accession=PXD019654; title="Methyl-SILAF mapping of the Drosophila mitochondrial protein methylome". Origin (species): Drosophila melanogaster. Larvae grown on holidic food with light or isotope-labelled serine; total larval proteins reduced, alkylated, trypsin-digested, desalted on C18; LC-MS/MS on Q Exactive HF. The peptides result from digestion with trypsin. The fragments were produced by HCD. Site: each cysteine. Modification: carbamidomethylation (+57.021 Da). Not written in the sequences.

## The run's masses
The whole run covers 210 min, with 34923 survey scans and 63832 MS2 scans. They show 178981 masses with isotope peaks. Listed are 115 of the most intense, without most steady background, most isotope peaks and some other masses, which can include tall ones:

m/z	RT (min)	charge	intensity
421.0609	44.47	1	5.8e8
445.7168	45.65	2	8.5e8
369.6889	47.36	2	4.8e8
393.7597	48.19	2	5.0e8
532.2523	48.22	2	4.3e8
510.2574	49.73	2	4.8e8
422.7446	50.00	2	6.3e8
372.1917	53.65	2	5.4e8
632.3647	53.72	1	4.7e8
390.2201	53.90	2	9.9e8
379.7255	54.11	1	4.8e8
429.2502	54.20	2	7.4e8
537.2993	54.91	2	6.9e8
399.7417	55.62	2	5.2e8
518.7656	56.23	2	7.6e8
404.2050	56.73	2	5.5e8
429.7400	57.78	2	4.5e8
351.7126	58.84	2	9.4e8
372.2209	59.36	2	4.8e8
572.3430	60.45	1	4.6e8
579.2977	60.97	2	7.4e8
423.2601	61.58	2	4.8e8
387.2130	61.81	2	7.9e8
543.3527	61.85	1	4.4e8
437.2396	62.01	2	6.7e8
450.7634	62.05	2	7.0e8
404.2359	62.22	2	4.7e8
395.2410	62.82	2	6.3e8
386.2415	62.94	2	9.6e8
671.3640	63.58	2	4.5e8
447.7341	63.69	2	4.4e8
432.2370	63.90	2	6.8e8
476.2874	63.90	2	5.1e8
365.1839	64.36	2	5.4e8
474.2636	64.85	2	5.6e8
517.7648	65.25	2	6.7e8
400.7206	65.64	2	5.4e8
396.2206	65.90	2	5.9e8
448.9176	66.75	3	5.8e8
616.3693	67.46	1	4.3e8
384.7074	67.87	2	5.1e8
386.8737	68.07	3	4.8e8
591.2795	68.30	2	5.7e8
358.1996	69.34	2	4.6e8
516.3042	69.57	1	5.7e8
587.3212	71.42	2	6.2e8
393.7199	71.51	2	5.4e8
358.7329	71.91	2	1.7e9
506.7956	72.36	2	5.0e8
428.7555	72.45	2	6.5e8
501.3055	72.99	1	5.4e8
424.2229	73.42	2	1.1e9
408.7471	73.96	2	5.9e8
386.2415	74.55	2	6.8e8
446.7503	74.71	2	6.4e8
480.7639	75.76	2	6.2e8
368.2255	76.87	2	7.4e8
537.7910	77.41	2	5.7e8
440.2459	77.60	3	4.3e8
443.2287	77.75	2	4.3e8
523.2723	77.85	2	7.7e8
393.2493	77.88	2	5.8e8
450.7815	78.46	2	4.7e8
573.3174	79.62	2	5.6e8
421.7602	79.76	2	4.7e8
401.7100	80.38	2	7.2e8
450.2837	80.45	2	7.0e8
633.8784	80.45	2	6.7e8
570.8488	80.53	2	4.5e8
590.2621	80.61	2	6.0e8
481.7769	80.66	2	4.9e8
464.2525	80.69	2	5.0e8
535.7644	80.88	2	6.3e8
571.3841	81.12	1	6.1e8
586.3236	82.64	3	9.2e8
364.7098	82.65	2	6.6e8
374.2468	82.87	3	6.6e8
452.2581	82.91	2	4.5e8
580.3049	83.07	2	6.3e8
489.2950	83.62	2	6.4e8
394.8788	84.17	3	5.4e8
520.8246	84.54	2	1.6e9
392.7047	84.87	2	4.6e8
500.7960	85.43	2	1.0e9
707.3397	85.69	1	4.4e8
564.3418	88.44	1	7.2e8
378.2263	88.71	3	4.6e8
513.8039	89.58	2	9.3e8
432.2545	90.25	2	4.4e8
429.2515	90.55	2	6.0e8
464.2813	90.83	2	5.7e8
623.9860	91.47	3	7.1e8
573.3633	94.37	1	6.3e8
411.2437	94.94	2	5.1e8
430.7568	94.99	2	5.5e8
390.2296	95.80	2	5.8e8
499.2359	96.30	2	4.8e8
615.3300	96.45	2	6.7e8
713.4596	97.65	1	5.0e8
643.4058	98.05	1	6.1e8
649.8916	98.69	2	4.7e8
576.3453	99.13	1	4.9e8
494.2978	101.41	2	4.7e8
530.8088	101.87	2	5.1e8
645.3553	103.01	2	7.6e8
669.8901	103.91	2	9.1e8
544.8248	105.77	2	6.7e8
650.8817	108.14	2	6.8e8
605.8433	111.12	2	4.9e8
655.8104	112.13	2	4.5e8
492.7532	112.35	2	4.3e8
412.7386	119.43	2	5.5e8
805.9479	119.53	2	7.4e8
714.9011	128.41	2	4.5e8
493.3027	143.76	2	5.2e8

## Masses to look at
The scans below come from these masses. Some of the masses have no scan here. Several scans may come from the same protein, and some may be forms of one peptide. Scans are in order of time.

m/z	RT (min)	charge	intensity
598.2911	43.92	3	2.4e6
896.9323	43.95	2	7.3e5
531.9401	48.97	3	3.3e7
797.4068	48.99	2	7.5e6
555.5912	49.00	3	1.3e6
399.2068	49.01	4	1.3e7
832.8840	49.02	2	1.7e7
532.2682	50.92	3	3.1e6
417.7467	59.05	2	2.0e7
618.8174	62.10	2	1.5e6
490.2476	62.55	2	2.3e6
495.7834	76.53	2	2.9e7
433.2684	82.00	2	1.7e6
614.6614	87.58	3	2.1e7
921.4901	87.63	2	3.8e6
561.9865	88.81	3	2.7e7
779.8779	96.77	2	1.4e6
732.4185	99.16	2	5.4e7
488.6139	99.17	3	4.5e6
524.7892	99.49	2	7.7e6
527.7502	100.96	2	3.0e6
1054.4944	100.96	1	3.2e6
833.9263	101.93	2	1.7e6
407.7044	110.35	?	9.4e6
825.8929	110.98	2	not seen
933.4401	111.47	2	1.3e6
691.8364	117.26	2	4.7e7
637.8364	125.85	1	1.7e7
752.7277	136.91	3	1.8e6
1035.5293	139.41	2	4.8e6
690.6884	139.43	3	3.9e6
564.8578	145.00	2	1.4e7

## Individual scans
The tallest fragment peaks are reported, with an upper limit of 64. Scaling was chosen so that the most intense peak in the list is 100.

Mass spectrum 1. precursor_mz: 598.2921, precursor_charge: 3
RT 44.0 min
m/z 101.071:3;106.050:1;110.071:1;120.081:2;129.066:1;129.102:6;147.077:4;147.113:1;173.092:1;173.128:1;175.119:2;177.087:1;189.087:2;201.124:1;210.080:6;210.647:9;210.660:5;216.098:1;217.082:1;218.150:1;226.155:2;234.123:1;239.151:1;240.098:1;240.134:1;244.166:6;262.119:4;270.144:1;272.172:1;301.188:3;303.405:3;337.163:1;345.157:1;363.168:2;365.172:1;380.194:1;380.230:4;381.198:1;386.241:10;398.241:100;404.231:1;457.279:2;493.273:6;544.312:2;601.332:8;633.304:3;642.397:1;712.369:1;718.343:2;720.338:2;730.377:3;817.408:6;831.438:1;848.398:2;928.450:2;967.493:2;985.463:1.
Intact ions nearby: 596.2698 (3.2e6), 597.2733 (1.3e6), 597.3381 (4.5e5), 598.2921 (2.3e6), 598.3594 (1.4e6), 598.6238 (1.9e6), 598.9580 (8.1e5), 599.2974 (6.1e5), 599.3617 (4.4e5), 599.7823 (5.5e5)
Hits:
#1 KQFNDSQQSEGSAPAAK: 0.99
Protein: UPF0389 protein CG9231 (CG9231, Q9VW12)
Explained peaks: 147.113 y1, 218.150 y2, 386.241 y4, 457.279 y5, 544.312 y6, 601.332 y7, 730.377 y8, 817.408 y9, 404.231 b3, 633.304 b5, 720.338 b6, 848.398 b7, 129.102 y1-H2O, 201.124 y2-NH3, 712.369 y8-H2O, 928.450 y10-NH3, 239.151 b2-H2O, 240.134 b2-NH3, 120.081 b2-H2O++, 216.098 GSA internal, 101.071 Imm-Q

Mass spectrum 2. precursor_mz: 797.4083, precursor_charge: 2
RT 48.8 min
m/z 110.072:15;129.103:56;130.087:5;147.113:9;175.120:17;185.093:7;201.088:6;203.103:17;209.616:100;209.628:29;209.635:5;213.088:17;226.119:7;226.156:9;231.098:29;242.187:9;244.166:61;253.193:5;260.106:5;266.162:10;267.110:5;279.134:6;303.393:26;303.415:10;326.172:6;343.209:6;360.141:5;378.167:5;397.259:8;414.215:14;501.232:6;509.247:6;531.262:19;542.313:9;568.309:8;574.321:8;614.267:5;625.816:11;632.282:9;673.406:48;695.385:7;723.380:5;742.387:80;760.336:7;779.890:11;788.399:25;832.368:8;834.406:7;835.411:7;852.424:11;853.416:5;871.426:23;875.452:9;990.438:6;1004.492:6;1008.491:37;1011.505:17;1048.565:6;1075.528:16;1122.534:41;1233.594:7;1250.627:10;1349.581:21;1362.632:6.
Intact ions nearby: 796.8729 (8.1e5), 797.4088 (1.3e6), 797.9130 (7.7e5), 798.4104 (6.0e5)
Hits:
#1 ETIKNHEPNNLER: 0.99
Protein: UPF0389 protein CG9231 (CG9231, Q9VW12)
Explained peaks: 175.120 y1, 742.387 y6, 871.426 y7, 1008.491 y8, 1122.534 y9, 1250.627 y10, 625.816 y10++, 231.098 b2, 723.380 b6, 852.424 b7, 853.416 y7-H2O, 1233.594 y10-NH3, 213.088 b2-H2O, 326.172 b3-H2O, 568.309 b5-H2O, 834.406 b7-H2O, 203.103 a2, 695.385 a6, 788.399 precursor-H2O++, 509.247 KNHE internal, 110.072 Imm-H, 835.411 b7-H2O iso1
Looks chimeric with: TEESAAESVDSKDPK, 2+, precursor 796.87. Ions: 147.113 y1, 244.166 y2, 360.141 b3, 574.321 y5, 875.452 y8, 1004.492 y9, 1075.528 y10, 1349.581 b13

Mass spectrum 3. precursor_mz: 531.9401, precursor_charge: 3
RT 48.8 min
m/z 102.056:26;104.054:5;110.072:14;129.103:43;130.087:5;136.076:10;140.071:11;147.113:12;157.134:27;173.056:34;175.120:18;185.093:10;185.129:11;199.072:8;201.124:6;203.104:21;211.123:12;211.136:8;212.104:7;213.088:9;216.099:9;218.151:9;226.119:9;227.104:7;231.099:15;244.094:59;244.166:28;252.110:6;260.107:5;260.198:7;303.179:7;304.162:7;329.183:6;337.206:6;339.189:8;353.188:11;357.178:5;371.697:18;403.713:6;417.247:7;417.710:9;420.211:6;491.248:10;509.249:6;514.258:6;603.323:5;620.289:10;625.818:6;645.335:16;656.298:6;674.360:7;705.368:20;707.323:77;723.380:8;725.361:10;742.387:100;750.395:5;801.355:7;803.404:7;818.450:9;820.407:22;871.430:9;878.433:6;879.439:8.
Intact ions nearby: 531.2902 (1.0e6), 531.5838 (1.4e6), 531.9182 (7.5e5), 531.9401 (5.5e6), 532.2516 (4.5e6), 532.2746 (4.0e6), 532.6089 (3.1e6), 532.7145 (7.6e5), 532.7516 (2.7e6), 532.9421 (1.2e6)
The same neutral mass as scan 2, in a different charge state and at about the same time. Shared peaks include that scan's b2, b6, y1, y6, y7 and y10++.
Hits:
#1 ETIKNHEPNNLER: 0.99
Protein: UPF0389 protein CG9231 (CG9231, Q9VW12)
Explained peaks: 175.120 y1, 304.162 y2, 417.247 y3, 645.335 y5, 742.387 y6, 371.697 y6++, 871.430 y7, 625.818 y10++, 231.099 b2, 723.380 b6, 514.258 y4-NH3, 725.361 y6-NH3, 213.088 b2-H2O, 705.368 b6-H2O, 353.188 b6-H2O++, 417.710 b7-H2O++, 102.056 a1, 203.104 a2, 509.249 KNHE internal, 110.072 Imm-H
Looks chimeric with: DGAISEASDAK, 2+, precursor 532.25. Ions: 147.113 y1, 173.056 b2, 218.151 y2, 244.094 b3, 357.178 b4, 420.211 y4, 491.248 y5, 620.289 y6, 707.323 y7, 820.407 y8

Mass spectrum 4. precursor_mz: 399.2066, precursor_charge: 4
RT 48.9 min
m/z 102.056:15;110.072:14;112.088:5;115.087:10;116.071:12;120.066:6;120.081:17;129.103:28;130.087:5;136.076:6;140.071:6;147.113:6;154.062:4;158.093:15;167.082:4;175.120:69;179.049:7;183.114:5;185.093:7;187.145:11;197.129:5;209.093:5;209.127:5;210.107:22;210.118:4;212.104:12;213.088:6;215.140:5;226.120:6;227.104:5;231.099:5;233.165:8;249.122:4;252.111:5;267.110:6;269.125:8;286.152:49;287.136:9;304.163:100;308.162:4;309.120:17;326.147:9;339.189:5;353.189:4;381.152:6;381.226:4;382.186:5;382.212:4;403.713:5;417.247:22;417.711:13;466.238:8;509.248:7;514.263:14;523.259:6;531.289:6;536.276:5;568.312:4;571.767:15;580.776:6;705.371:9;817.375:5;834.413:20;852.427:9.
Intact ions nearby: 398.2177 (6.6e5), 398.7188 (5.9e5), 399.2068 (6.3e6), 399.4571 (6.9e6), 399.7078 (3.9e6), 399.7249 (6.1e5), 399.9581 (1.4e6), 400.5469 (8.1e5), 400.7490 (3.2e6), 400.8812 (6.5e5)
The same neutral mass as scan 3, at another charge and at about the same time. The peaks in common include scan 3's b2, y1, y2 and y3.
Hits:
#1 ETIKNHEPNNLER: 0.99
Protein: UPF0389 protein CG9231 (CG9231, Q9VW12)
Explained peaks: 175.120 y1, 304.163 y2, 417.247 y3, 209.127 y3++, 531.289 y4, 231.099 b2, 852.427 b7, 158.093 y1-NH3, 286.152 y2-H2O, 287.136 y2-NH3, 514.263 y4-NH3, 213.088 b2-H2O, 568.312 b5-H2O, 705.371 b6-H2O, 353.189 b6-H2O++, 834.413 b7-H2O, 417.711 b7-H2O++, 466.238 b8-H2O++, 523.259 b9-H2O++, 580.776 b10-NH3++, 102.056 a1, 187.145 TI-CO internal, 197.129 TI-H2O internal, 209.093 EP-H2O internal, 212.104 PN internal, 215.140 TI internal, 227.104 EP internal, 252.111 NH internal, 267.110 HE internal, 326.147 PNN internal, 381.152 NHE internal, 509.248 KNHE internal, 110.072 Imm-H, 112.088 Imm-R-NH3

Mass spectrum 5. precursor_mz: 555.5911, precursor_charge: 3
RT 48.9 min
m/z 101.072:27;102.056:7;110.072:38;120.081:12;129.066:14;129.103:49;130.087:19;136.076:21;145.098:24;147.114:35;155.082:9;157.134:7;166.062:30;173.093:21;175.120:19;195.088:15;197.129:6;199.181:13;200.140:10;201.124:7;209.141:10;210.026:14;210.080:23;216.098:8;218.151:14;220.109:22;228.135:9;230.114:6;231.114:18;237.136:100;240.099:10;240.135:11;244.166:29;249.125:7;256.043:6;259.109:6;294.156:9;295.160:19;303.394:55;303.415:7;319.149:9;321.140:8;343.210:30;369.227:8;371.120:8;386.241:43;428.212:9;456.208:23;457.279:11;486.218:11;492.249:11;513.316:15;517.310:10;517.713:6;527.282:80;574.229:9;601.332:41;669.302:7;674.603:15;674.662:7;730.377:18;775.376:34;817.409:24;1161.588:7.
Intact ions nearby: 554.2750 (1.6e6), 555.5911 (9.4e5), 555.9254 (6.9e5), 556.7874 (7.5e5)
Against scan 1, this peptide measures about 128.10 Da lighter. The peaks in common include scan 1's y1, y2, y4, y5, y7, y8 and y9.
Hits:
#1 QFNDSQQSEGSAPAAK: 0.99
Protein: UPF0389 protein CG9231 (CG9231, Q9VW12)
Explained peaks: 147.114 y1, 218.151 y2, 145.098 y3++, 386.241 y4, 457.279 y5, 601.332 y7, 730.377 y8, 817.409 y9, 129.103 y1-H2O, 130.087 y1-NH3, 200.140 y2-H2O, 201.124 y2-NH3, 527.282 y6-NH3, 259.109 b2-NH3, 574.229 b5-H2O, 101.072 a1, 216.098 GSA internal, 240.135 APA internal, 102.056 Imm-E, 120.081 Imm-F

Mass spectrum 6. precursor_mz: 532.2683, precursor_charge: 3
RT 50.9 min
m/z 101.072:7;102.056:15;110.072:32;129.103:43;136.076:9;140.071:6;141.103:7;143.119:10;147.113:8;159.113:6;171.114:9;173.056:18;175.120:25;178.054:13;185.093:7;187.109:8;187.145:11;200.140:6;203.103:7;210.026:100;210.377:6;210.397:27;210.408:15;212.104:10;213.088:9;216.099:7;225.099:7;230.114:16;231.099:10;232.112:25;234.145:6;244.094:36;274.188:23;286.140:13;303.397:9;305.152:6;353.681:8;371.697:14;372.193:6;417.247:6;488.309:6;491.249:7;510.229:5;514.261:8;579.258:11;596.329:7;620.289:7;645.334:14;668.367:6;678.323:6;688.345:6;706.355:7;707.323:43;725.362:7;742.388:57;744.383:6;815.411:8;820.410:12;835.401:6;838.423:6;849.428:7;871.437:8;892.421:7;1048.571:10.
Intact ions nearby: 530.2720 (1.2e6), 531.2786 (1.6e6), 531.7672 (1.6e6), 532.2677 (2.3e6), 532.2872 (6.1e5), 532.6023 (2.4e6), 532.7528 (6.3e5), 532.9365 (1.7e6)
Compared with scan 2, the neutral mass is about 0.98 Da heavier. Shared peaks include scan 2's b2, y1, y6 and y7.
Hits:
#1 ETIKN(deam)HEPNNLER: 0.95
Protein: UPF0389 protein CG9231 (CG9231, Q9VW12)
Explained peaks: 175.120 y1, 417.247 y3, 645.334 y5, 742.388 y6, 371.697 y6++, 871.437 y7, 231.099 b2, 514.261 y4-NH3, 725.362 y6-NH3, 213.088 b2-H2O, 706.355 b6-H2O, 353.681 b6-H2O++, 835.401 b7-H2O, 102.056 a1, 203.103 a2, 510.229 KN(deam)HE internal, 110.072 Imm-H

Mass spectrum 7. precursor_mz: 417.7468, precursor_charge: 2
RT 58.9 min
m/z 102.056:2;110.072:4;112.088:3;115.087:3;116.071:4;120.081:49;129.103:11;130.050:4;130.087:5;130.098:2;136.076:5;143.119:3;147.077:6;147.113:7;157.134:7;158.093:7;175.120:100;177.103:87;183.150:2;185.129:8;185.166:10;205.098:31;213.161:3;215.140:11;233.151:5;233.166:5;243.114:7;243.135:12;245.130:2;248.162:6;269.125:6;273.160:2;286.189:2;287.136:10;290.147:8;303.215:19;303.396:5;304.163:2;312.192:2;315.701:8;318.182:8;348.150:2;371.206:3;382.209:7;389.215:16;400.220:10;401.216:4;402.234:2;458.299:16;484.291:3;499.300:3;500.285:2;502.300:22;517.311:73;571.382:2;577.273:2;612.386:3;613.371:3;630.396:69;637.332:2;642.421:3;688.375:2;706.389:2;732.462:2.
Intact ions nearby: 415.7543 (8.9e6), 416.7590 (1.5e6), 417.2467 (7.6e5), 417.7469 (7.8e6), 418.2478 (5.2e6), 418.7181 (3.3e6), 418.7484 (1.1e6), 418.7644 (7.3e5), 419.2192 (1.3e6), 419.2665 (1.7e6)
Hits:
#1 KLGFAGNK: 0.55
#2 anything else: 0.45
Protein: Actin-related protein 3 (Arp3, P32392), if the peptide is right
Explained peaks: 147.113 y1, 318.182 y3, 389.215 y4, 706.389 y7, 517.311 b5, 688.375 b7, 129.103 y1-H2O, 130.087 y1-NH3, 371.206 y4-H2O, 499.300 b5-H2O, 500.285 b5-NH3, 120.081 Imm-F

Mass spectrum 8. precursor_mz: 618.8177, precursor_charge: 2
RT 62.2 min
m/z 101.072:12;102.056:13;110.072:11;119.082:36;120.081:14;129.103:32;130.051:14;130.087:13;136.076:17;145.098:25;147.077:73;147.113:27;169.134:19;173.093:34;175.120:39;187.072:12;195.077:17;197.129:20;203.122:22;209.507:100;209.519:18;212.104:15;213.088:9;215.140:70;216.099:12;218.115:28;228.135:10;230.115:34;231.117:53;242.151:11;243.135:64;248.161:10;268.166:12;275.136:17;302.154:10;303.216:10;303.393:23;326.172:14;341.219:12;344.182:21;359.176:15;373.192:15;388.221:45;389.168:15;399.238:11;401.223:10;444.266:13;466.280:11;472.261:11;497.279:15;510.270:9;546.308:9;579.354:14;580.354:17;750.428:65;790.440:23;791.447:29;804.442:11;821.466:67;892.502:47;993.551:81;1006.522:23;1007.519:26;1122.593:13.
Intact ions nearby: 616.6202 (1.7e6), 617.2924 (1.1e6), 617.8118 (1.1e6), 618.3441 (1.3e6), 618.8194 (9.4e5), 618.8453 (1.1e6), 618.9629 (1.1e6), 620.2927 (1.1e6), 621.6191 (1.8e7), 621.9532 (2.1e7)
Hits:
#1 TQDAAYQQALK: 0.99
Protein: SD19268p (Dmel\CG8778, A1Z934)
Explained peaks: 147.113 y1, 750.428 y6, 821.466 y7, 892.502 y8, 1007.519 y9, 230.115 b2, 129.103 y1-H2O, 130.087 y1-NH3, 804.442 y7-NH3, 212.104 b2-H2O, 213.088 b2-NH3, 101.072 Imm-Q, 136.076 Imm-Y

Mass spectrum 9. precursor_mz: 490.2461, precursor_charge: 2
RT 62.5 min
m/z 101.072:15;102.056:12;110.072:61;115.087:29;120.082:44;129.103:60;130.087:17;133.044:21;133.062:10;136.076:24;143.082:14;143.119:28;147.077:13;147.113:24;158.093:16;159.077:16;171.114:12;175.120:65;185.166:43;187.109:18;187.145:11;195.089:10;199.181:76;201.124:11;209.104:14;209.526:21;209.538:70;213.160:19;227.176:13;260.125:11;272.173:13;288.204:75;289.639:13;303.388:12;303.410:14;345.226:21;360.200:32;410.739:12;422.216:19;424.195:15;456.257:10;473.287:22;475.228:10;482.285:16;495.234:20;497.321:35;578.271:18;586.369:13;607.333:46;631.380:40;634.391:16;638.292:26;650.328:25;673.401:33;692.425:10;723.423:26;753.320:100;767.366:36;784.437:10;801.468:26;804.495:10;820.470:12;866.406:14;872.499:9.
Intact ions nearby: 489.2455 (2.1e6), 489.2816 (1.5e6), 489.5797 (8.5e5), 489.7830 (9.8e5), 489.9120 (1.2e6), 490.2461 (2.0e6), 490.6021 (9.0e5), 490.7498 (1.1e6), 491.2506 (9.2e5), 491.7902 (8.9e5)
Hits:
#1 LIDYDGQR: 0.99
Protein: Amphiphysin (Amph, Q7KLE5)
Explained peaks: 175.120 y1, 360.200 y3, 475.228 y4, 638.292 y5, 753.320 y6, 866.406 y7, 227.176 b2, 158.093 y1-NH3, 199.181 a2, 101.072 Imm-Q, 136.076 Imm-Y
Looks chimeric with: HGNLIDPPEPKPR, 3+, precursor 490.60. Ions: 195.089 b2, 272.173 y2, 422.216 b4, 497.321 y4, 650.328 b6, 723.423 y6, 820.470 y7

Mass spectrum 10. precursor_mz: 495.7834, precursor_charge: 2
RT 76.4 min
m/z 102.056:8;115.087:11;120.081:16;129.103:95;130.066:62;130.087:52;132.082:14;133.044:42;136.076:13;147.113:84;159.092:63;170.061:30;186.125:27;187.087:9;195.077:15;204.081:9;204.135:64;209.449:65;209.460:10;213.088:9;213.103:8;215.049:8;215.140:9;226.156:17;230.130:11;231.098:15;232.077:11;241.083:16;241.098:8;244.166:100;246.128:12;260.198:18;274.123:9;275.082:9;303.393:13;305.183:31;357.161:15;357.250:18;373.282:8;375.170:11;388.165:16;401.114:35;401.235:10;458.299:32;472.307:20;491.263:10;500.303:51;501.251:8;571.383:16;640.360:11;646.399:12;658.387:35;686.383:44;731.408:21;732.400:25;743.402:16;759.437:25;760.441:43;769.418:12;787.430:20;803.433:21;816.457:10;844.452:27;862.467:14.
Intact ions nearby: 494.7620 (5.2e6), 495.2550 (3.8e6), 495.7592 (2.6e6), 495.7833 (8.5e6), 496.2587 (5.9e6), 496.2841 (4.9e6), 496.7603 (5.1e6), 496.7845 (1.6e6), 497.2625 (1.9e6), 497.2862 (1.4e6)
Hits:
#1 RMLVWTGK: 0.99
Protein: UPF0389 protein CG9231 (CG9231, Q9VW12)
Explained peaks: 147.113 y1, 204.135 y2, 305.183 y3, 491.263 y4, 401.235 b3, 500.303 b4, 686.383 b5, 787.430 b6, 844.452 b7, 129.103 y1-H2O, 130.087 y1-NH3, 186.125 y2-H2O, 769.418 b6-H2O, 472.307 a4, 658.387 a5, 759.437 a6, 816.457 a7, 159.092 Imm-W

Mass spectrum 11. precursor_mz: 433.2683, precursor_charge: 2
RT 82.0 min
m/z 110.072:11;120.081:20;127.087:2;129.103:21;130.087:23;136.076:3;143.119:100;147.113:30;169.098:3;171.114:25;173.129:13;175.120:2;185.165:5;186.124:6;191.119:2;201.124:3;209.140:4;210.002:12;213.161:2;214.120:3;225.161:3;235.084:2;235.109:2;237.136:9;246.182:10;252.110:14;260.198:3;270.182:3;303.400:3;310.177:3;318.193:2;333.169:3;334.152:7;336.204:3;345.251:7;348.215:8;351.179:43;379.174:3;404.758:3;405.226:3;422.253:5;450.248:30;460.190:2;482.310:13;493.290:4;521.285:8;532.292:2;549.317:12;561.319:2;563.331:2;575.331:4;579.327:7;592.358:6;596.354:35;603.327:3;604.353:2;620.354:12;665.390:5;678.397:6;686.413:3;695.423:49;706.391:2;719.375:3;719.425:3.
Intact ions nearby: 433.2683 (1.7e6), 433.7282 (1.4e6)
Hits:
#1 GLVNHVVK: 0.99
Protein: SD19268p (Dmel\CG8778, A1Z934)
Explained peaks: 147.113 y1, 246.182 y2, 345.251 y3, 482.310 y4, 596.354 y5, 695.423 y6, 348.215 y6++, 404.758 y7++, 171.114 b2, 270.182 b3, 521.285 b5, 620.354 b6, 719.425 b7, 129.103 y1-H2O, 130.087 y1-NH3, 579.327 y5-NH3, 678.397 y6-NH3, 603.327 b6-NH3, 143.119 a2, 493.290 a5, 592.358 a6, 185.165 LV-CO internal, 186.124 VN-CO internal, 209.140 HV-CO internal, 213.161 LV internal, 214.120 VN internal, 237.136 HV internal, 252.110 NH internal, 336.204 HVV internal, 351.179 VNH internal, 450.248 VNHV internal, 110.072 Imm-H

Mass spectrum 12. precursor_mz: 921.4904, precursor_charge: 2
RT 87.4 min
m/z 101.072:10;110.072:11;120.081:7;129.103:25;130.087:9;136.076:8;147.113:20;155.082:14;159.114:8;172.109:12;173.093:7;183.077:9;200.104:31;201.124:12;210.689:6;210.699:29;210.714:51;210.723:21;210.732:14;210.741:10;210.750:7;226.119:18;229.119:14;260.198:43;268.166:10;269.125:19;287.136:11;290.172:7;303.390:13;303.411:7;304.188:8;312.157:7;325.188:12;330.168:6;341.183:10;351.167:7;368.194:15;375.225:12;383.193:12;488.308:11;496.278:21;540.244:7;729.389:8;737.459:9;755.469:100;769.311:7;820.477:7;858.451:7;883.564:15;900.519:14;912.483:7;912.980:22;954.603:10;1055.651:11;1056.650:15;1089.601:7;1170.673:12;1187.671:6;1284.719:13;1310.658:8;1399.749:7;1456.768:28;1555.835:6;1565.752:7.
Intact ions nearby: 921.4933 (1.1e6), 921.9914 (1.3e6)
Hits:
#1 QASVGDNDTAKPGLLDLK: 0.99
Protein: Acyl-CoA-binding protein homolog (Acbp2, P42281)
Explained peaks: 147.113 y1, 260.198 y2, 375.225 y3, 488.308 y4, 755.469 y7, 883.564 y8, 954.603 y9, 1055.651 y10, 1170.673 y11, 1284.719 y12, 1399.749 y13, 1456.768 y14, 1555.835 y15, 200.104 b2, 287.136 b3, 129.103 y1-H2O, 130.087 y1-NH3, 737.459 y7-H2O, 183.077 b2-NH3, 269.125 b3-H2O, 368.194 b4-H2O, 540.244 b6-H2O, 769.311 b8-H2O, 1565.752 b16-NH3, 101.072 a1, 172.109 a2, 912.483 precursor-H2O++, 912.980 precursor-NH3++, 155.082 PG internal, 173.093 TA internal, 201.124 LD-CO internal, 229.119 LD internal, 268.166 PGL internal, 496.278 PGLLD internal

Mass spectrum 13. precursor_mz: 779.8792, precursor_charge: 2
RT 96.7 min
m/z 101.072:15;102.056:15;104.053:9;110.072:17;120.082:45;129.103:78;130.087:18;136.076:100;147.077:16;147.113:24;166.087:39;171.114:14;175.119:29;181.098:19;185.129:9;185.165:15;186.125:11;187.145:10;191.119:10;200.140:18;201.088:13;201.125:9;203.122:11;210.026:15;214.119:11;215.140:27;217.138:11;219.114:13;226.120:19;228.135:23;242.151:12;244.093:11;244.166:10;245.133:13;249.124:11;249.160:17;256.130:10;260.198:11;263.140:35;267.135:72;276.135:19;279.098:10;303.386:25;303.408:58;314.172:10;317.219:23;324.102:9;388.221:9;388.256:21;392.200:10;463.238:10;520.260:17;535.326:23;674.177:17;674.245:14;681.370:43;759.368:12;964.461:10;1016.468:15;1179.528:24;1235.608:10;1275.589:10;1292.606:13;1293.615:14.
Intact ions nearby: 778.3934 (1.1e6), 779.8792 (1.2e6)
Hits:
#1 GKSSEAAQQEYITF: 0.85
#2 anything else: 0.15
Protein: Acyl-CoA-binding protein homolog (Acbp2, P42281)
Explained peaks: 166.087 y1, 267.135 y2, 186.125 b2, 759.368 b8, 1016.468 b10, 1179.528 b11, 1292.606 b12, 249.124 y2-H2O, 256.130 b3-NH3, 1275.589 b12-NH3, 101.072 Imm-Q, 102.056 Imm-E, 120.082 Imm-F, 136.076 Imm-Y, 1293.615 b12 iso1

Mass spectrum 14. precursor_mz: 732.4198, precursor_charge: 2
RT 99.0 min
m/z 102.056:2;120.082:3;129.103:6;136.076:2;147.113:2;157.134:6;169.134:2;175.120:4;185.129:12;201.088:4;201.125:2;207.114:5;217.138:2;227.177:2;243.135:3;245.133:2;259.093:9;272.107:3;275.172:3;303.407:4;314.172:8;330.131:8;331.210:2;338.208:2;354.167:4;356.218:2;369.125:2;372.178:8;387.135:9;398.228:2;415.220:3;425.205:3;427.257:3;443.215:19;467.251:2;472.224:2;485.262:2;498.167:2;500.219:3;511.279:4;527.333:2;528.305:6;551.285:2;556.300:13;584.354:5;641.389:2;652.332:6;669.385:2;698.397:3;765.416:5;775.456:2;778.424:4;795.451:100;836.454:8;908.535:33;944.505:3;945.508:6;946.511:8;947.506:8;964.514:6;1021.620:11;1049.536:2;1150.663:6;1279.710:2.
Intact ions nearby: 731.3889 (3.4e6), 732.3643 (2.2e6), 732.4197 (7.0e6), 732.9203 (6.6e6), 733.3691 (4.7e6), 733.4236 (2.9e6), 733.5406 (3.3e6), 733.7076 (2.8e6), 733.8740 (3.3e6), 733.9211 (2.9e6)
Hits:
#1 LAEEILPNGPVGVR: 0.99
Protein: SD19268p (Dmel\CG8778, A1Z934)
Explained peaks: 175.120 y1, 331.210 y3, 527.333 y5, 584.354 y6, 698.397 y7, 795.451 y8, 398.228 y8++, 908.535 y9, 1021.620 y10, 1150.663 y11, 1279.710 y12, 185.129 b2, 314.172 b3, 443.215 b4, 556.300 b5, 669.385 b6, 778.424 y8-NH3, 425.205 b4-H2O, 157.134 a2, 415.220 a4, 528.305 a5, 641.389 a6, 201.088 AE internal, 227.177 IL internal, 243.135 EI internal, 259.093 EE internal, 330.131 AEE internal, 338.208 EIL-H2O internal, 354.167 EEI-H2O internal, 356.218 EIL internal, 372.178 EEI internal, 485.262 EEIL internal, 102.056 Imm-E

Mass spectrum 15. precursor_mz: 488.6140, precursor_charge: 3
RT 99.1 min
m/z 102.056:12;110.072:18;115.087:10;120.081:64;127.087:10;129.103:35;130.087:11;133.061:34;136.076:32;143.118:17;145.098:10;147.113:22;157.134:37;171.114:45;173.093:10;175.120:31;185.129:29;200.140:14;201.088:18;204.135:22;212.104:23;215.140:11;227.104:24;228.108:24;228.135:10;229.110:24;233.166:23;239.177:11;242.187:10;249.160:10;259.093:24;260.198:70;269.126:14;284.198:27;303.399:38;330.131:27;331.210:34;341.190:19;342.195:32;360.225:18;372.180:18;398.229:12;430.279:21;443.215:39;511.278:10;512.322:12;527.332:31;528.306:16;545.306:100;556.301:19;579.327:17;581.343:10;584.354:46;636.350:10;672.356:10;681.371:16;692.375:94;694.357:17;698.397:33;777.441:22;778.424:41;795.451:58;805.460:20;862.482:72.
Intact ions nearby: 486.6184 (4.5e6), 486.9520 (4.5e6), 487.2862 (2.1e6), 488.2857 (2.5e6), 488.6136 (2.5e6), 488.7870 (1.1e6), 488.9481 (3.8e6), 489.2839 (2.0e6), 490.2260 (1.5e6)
The same neutral mass as scan 14, in a different charge state and at about the same time. The peaks in common include scan 14's b5, y1, y3, y5, y6, y7, y8 and y8++.
Hits:
#1 LAEEILPNGPVGVR: 0.99
Protein: SD19268p (Dmel\CG8778, A1Z934)
Explained peaks: 175.120 y1, 331.210 y3, 430.279 y4, 527.332 y5, 584.354 y6, 698.397 y7, 795.451 y8, 398.229 y8++, 185.129 b2, 443.215 b4, 556.301 b5, 681.371 y7-NH3, 341.190 y7-NH3++, 778.424 y8-NH3, 157.134 a2, 528.306 a5, 269.126 PNG internal, 330.131 AEE internal, 372.180 EEI internal, 102.056 Imm-E
Looks chimeric with: LREICVDGSFLR, 3+, precursor 488.93. Ions: 512.322 b4, 579.327 y5, 672.356 b5, 694.357 y6

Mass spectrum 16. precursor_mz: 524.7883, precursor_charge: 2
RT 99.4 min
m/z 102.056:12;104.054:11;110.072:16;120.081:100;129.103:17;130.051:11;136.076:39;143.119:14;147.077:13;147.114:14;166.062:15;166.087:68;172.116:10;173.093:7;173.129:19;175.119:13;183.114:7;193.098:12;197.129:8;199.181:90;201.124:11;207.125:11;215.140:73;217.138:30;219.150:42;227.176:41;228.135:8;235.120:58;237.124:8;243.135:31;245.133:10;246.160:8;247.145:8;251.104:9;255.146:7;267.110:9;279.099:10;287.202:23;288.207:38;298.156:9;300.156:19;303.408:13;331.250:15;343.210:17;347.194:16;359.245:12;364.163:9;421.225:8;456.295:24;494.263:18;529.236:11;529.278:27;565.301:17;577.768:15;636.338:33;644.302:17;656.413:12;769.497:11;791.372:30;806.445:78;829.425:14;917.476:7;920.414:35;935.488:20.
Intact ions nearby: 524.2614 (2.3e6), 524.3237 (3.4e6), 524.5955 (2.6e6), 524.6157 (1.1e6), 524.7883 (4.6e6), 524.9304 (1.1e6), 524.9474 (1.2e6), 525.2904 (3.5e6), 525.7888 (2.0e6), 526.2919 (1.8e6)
Hits:
#1 LEGLAAFAEK: 0.99
Protein: SD19268p (Dmel\CG8778, A1Z934)
Explained peaks: 147.114 y1, 347.194 y3, 494.263 y4, 565.301 y5, 636.338 y6, 806.445 y8, 935.488 y9, 243.135 b2, 300.156 b3, 129.103 y1-H2O, 917.476 y9-H2O, 215.140 a2, 102.056 Imm-E, 120.081 Imm-F

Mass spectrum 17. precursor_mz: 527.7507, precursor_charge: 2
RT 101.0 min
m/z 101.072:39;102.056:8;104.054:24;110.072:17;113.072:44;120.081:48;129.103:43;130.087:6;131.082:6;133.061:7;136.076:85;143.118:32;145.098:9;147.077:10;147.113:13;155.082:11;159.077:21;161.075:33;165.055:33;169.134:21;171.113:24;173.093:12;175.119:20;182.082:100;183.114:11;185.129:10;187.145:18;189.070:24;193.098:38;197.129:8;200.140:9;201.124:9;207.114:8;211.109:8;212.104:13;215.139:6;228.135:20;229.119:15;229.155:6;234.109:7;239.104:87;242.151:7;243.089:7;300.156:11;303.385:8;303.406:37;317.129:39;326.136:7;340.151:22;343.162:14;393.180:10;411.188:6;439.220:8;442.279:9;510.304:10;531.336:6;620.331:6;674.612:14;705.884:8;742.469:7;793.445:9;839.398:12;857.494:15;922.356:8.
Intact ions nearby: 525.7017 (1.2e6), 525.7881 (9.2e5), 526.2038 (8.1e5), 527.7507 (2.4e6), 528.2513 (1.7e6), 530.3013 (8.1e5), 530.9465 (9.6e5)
Hits:
#1 GMQVDLATGY: 0.99
Protein: SD19268p (Dmel\CG8778, A1Z934)
Explained peaks: 182.082 y1, 239.104 y2, 340.151 y3, 411.188 y4, 189.070 b2, 317.129 b3, 393.180 y4-H2O, 161.075 a2, 300.156 DLA internal, 343.162 QVD internal, 101.072 Imm-Q, 104.054 Imm-M, 136.076 Imm-Y

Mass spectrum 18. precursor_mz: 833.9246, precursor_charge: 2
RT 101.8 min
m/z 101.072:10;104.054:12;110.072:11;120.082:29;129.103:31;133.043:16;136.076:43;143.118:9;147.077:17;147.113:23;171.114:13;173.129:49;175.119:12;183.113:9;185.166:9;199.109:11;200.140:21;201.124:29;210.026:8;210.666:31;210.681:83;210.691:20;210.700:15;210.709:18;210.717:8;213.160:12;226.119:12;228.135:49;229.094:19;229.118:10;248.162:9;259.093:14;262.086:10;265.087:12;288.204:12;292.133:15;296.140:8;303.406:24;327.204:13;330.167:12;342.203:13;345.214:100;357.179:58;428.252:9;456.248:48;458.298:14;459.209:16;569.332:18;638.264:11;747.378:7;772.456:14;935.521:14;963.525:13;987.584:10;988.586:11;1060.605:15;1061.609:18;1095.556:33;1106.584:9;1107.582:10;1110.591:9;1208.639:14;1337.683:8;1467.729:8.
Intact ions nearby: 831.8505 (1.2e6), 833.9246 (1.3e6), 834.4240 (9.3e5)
Hits:
#1 SIEEICYSQVIPTK: 0.99
Protein: SD19268p (Dmel\CG8778, A1Z934)
Explained peaks: 147.113 y1, 248.162 y2, 345.214 y3, 458.298 y4, 772.456 y7, 935.521 y8, 1095.556 y9, 1208.639 y10, 1337.683 y11, 201.124 b2, 330.167 b3, 459.209 b4, 129.103 y1-H2O, 327.204 y3-H2O, 183.113 b2-H2O, 173.129 a2, 428.252 SQVI internal, 101.072 Imm-Q, 133.043 Imm-C(cam), 136.076 Imm-Y

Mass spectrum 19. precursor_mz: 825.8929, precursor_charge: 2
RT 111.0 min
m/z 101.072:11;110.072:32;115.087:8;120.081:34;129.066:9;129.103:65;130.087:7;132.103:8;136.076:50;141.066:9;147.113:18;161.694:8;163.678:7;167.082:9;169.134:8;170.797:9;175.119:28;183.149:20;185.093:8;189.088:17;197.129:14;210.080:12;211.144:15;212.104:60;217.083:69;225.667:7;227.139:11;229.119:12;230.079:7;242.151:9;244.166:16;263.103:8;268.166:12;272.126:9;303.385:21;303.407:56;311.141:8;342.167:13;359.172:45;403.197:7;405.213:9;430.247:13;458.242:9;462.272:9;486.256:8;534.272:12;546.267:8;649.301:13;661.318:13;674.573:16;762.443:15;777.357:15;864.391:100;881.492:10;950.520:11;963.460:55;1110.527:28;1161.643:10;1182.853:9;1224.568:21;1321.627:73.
Hits:
#1 SEIPNFVSQDVMER: 0.99
Protein: UPF0389 protein CG9231 (CG9231, Q9VW12)
Explained peaks: 175.119 y1, 534.272 y4, 649.301 y5, 777.357 y6, 864.391 y7, 963.460 y8, 1110.527 y9, 1224.568 y10, 1321.627 y11, 661.318 y11++, 217.083 b2, 189.088 a2, 359.172 PNF internal, 458.242 PNFV internal, 101.072 Imm-Q, 120.081 Imm-F

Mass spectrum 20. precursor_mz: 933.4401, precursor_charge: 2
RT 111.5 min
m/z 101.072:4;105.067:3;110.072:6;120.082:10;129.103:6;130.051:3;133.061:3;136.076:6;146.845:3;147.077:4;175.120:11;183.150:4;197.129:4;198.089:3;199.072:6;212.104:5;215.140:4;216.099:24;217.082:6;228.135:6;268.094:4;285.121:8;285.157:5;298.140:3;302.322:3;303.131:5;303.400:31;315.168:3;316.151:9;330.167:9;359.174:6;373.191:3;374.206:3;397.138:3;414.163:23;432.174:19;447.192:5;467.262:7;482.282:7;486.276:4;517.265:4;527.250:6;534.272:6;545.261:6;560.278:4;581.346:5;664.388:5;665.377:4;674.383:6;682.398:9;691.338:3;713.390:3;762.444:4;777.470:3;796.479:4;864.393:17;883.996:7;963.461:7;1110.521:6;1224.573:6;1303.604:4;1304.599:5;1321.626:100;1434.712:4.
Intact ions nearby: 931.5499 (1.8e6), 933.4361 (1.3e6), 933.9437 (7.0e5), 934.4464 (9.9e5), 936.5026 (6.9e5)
Relative to scan 19, this peptide measures about 215.09 Da heavier. The peaks in common include scan 19's y1, y4, y7, y8, y9, y10 and y11. Shifted by that mass: scan 19's b2 to 432.174 (b4 here).
Hits:
#1 SQSEIPNFVSQDVMER: 0.99
Protein: UPF0389 protein CG9231 (CG9231, Q9VW12)
Explained peaks: 175.120 y1, 534.272 y4, 864.393 y7, 963.461 y8, 1110.521 y9, 1224.573 y10, 1321.626 y11, 1434.712 y12, 216.099 b2, 303.131 b3, 432.174 b4, 545.261 b5, 1304.599 y11-NH3, 198.089 b2-H2O, 199.072 b2-NH3, 285.121 b3-H2O, 414.163 b4-H2O, 527.250 b5-H2O, 517.265 a5, 212.104 PN internal, 217.082 SE internal, 315.168 VSQ internal, 330.167 SEI internal, 359.174 PNF internal, 101.072 Imm-Q, 120.082 Imm-F

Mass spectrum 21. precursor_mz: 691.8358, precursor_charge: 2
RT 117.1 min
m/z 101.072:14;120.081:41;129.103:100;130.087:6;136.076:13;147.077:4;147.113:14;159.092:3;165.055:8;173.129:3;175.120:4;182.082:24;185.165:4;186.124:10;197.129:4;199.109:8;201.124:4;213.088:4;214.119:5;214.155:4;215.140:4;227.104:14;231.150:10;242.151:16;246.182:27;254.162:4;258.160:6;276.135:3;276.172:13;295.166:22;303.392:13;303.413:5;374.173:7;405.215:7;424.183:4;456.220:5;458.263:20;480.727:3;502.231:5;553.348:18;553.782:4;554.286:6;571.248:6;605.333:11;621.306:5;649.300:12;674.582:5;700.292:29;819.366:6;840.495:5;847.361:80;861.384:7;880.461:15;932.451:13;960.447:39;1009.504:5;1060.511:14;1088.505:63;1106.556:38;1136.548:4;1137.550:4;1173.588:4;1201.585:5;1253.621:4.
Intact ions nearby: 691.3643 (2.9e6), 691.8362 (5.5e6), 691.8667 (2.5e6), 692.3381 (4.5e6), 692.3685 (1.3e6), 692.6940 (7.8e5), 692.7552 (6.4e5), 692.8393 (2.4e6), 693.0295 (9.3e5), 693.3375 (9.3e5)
Hits:
#1 RPSDDEFLQLY: 0.99
Protein: Acyl-CoA-binding protein homolog (Acbp2, P42281)
Explained peaks: 182.082 y1, 295.166 y2, 254.162 b2, 456.220 b4, 571.248 b5, 700.292 b6, 847.361 b7, 424.183 b7++, 960.447 b8, 480.727 b8++, 1088.505 b9, 1201.585 b10, 405.215 y3-H2O, 819.366 a7, 932.451 a8, 1060.511 a9, 1173.588 a10, 101.072 Imm-Q, 120.081 Imm-F, 136.076 Imm-Y

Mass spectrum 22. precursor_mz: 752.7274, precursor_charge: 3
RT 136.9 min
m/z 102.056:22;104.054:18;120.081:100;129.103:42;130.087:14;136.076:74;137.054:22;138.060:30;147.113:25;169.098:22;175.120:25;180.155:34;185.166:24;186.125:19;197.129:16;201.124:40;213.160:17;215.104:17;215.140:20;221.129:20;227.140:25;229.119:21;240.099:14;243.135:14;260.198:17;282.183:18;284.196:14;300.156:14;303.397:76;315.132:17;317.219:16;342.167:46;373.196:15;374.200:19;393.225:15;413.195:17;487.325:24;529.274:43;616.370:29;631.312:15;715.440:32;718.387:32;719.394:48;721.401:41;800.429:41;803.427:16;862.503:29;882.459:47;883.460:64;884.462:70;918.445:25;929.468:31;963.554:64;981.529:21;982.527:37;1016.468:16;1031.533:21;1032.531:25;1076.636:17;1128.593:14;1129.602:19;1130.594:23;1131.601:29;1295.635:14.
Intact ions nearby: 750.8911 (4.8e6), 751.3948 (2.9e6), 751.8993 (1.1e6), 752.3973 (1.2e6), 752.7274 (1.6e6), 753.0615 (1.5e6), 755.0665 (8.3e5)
Hits:
#1 GKSSEAAQQEYITFVEGLVAK isolated at M+1: 0.99
Protein: Acyl-CoA-binding protein homolog (Acbp2, P42281)
Explained peaks: 147.113 y1, 317.219 y3, 487.325 y5, 616.370 y6, 715.440 y7, 862.503 y8, 963.554 y9, 1076.636 y10, 186.125 b2, 631.312 b7, 1016.468 b10, 129.103 y1-H2O, 130.087 y1-NH3, 201.124 y2-NH3, 169.098 b2-NH3, 284.196 LVA internal, 300.156 EGL internal, 102.056 Imm-E, 120.081 Imm-F, 136.076 Imm-Y

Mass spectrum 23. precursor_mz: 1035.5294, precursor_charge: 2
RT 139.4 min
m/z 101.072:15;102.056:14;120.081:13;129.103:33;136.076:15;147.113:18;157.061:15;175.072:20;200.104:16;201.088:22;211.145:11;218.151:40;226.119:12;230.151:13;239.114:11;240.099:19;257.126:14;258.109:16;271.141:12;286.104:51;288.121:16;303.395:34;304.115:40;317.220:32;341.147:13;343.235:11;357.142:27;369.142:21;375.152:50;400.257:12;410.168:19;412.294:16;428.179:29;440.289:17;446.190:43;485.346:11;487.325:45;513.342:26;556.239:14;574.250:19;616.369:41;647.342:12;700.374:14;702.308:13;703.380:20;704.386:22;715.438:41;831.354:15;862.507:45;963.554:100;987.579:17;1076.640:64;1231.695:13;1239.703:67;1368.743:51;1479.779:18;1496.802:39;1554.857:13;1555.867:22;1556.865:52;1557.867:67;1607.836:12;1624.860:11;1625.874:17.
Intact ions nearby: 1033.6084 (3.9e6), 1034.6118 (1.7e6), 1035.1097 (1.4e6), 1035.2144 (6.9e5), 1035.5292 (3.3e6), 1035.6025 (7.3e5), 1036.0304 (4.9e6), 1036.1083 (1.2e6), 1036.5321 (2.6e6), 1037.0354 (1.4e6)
Hits:
#1 SSEAAQQEYITFVEGLVAK: 0.99
Protein: Acyl-CoA-binding protein homolog (Acbp2, P42281)
Explained peaks: 147.113 y1, 218.151 y2, 317.220 y3, 487.325 y5, 616.369 y6, 715.438 y7, 862.507 y8, 963.554 y9, 1076.640 y10, 1239.703 y11, 1368.743 y12, 1496.802 y13, 1624.860 y14, 175.072 b2, 304.115 b3, 375.152 b4, 446.190 b5, 574.250 b6, 702.308 b7, 831.354 b8, 129.103 y1-H2O, 412.294 y4-H2O, 1479.779 y13-NH3, 1607.836 y14-NH3, 157.061 b2-H2O, 286.104 b3-H2O, 357.142 b4-H2O, 428.179 b5-H2O, 556.239 b6-H2O, 200.104 AQ internal, 201.088 EA internal, 240.099 QE-H2O internal, 257.126 QQ internal, 258.109 QE internal, 271.141 AAQ internal, 288.121 SEA internal, 101.072 Imm-Q, 102.056 Imm-E, 120.081 Imm-F, 136.076 Imm-Y, 1625.874 y14 iso1

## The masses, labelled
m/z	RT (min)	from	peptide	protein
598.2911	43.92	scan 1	KQFNDSQQSEGSAPAAK	CG9231
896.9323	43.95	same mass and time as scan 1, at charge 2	KQFNDSQQSEGSAPAAK	CG9231
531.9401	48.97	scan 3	ETIKNHEPNNLER	CG9231
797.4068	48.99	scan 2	ETIKNHEPNNLER	CG9231
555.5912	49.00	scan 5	QFNDSQQSEGSAPAAK	CG9231
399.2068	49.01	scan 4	ETIKNHEPNNLER	CG9231
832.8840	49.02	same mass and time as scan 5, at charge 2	QFNDSQQSEGSAPAAK	CG9231
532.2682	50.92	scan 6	ETIKN(deam)HEPNNLER	CG9231
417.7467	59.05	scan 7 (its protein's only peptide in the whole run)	KLGFAGNK (uncertain)	Arp3, if the peptide is right (rests on one peptide)
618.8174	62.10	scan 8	TQDAAYQQALK	SD19268p (A1Z934)
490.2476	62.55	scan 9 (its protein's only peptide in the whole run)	LIDYDGQR	Amph (rests on one peptide)
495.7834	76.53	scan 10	RMLVWTGK	CG9231
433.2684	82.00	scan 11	GLVNHVVK	SD19268p (A1Z934)
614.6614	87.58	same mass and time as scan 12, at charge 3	QASVGDNDTAKPGLLDLK	Acbp2
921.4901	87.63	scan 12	QASVGDNDTAKPGLLDLK	Acbp2
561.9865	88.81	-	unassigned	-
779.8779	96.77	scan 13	GKSSEAAQQEYITF	Acbp2
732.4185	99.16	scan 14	LAEEILPNGPVGVR	SD19268p (A1Z934)
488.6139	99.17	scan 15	LAEEILPNGPVGVR	SD19268p (A1Z934)
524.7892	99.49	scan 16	LEGLAAFAEK	SD19268p (A1Z934)
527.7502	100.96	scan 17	GMQVDLATGY	SD19268p (A1Z934)
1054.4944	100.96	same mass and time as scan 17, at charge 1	GMQVDLATGY	SD19268p (A1Z934)
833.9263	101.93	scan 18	SIEEICYSQVIPTK	SD19268p (A1Z934)
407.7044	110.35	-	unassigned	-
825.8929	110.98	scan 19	SEIPNFVSQDVMER	CG9231
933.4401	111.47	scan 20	SQSEIPNFVSQDVMER	CG9231
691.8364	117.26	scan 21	RPSDDEFLQLY	Acbp2
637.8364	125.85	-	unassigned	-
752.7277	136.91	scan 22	GKSSEAAQQEYITFVEGLVAK isolated at M+1	Acbp2
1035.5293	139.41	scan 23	SSEAAQQEYITFVEGLVAK	Acbp2
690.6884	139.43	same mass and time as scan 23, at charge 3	SSEAAQQEYITFVEGLVAK	Acbp2
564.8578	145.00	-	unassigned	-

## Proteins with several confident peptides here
- Scans 1, 2, 3, 4, 5, 6, 10, 19 and 20: 6 peptides of UPF0389 protein CG9231 (CG9231, Q9VW12). These scans cover residues 24-44, 47-62 and 109-125 of its 125 residues.
- Scans 8, 11, 14, 15, 16, 17 and 18: 6 peptides of SD19268p (Dmel\CG8778, A1Z934). These scans cover residues 212-219, 223-247, 256-279 and 282-291 of its 299 residues.
- Scans 12, 13, 21, 22 and 23: 5 peptides of Acyl-CoA-binding protein homolog (Acbp2, P42281). These scans cover residues 19-29, 34-51 and 64-84 of its 86 residues.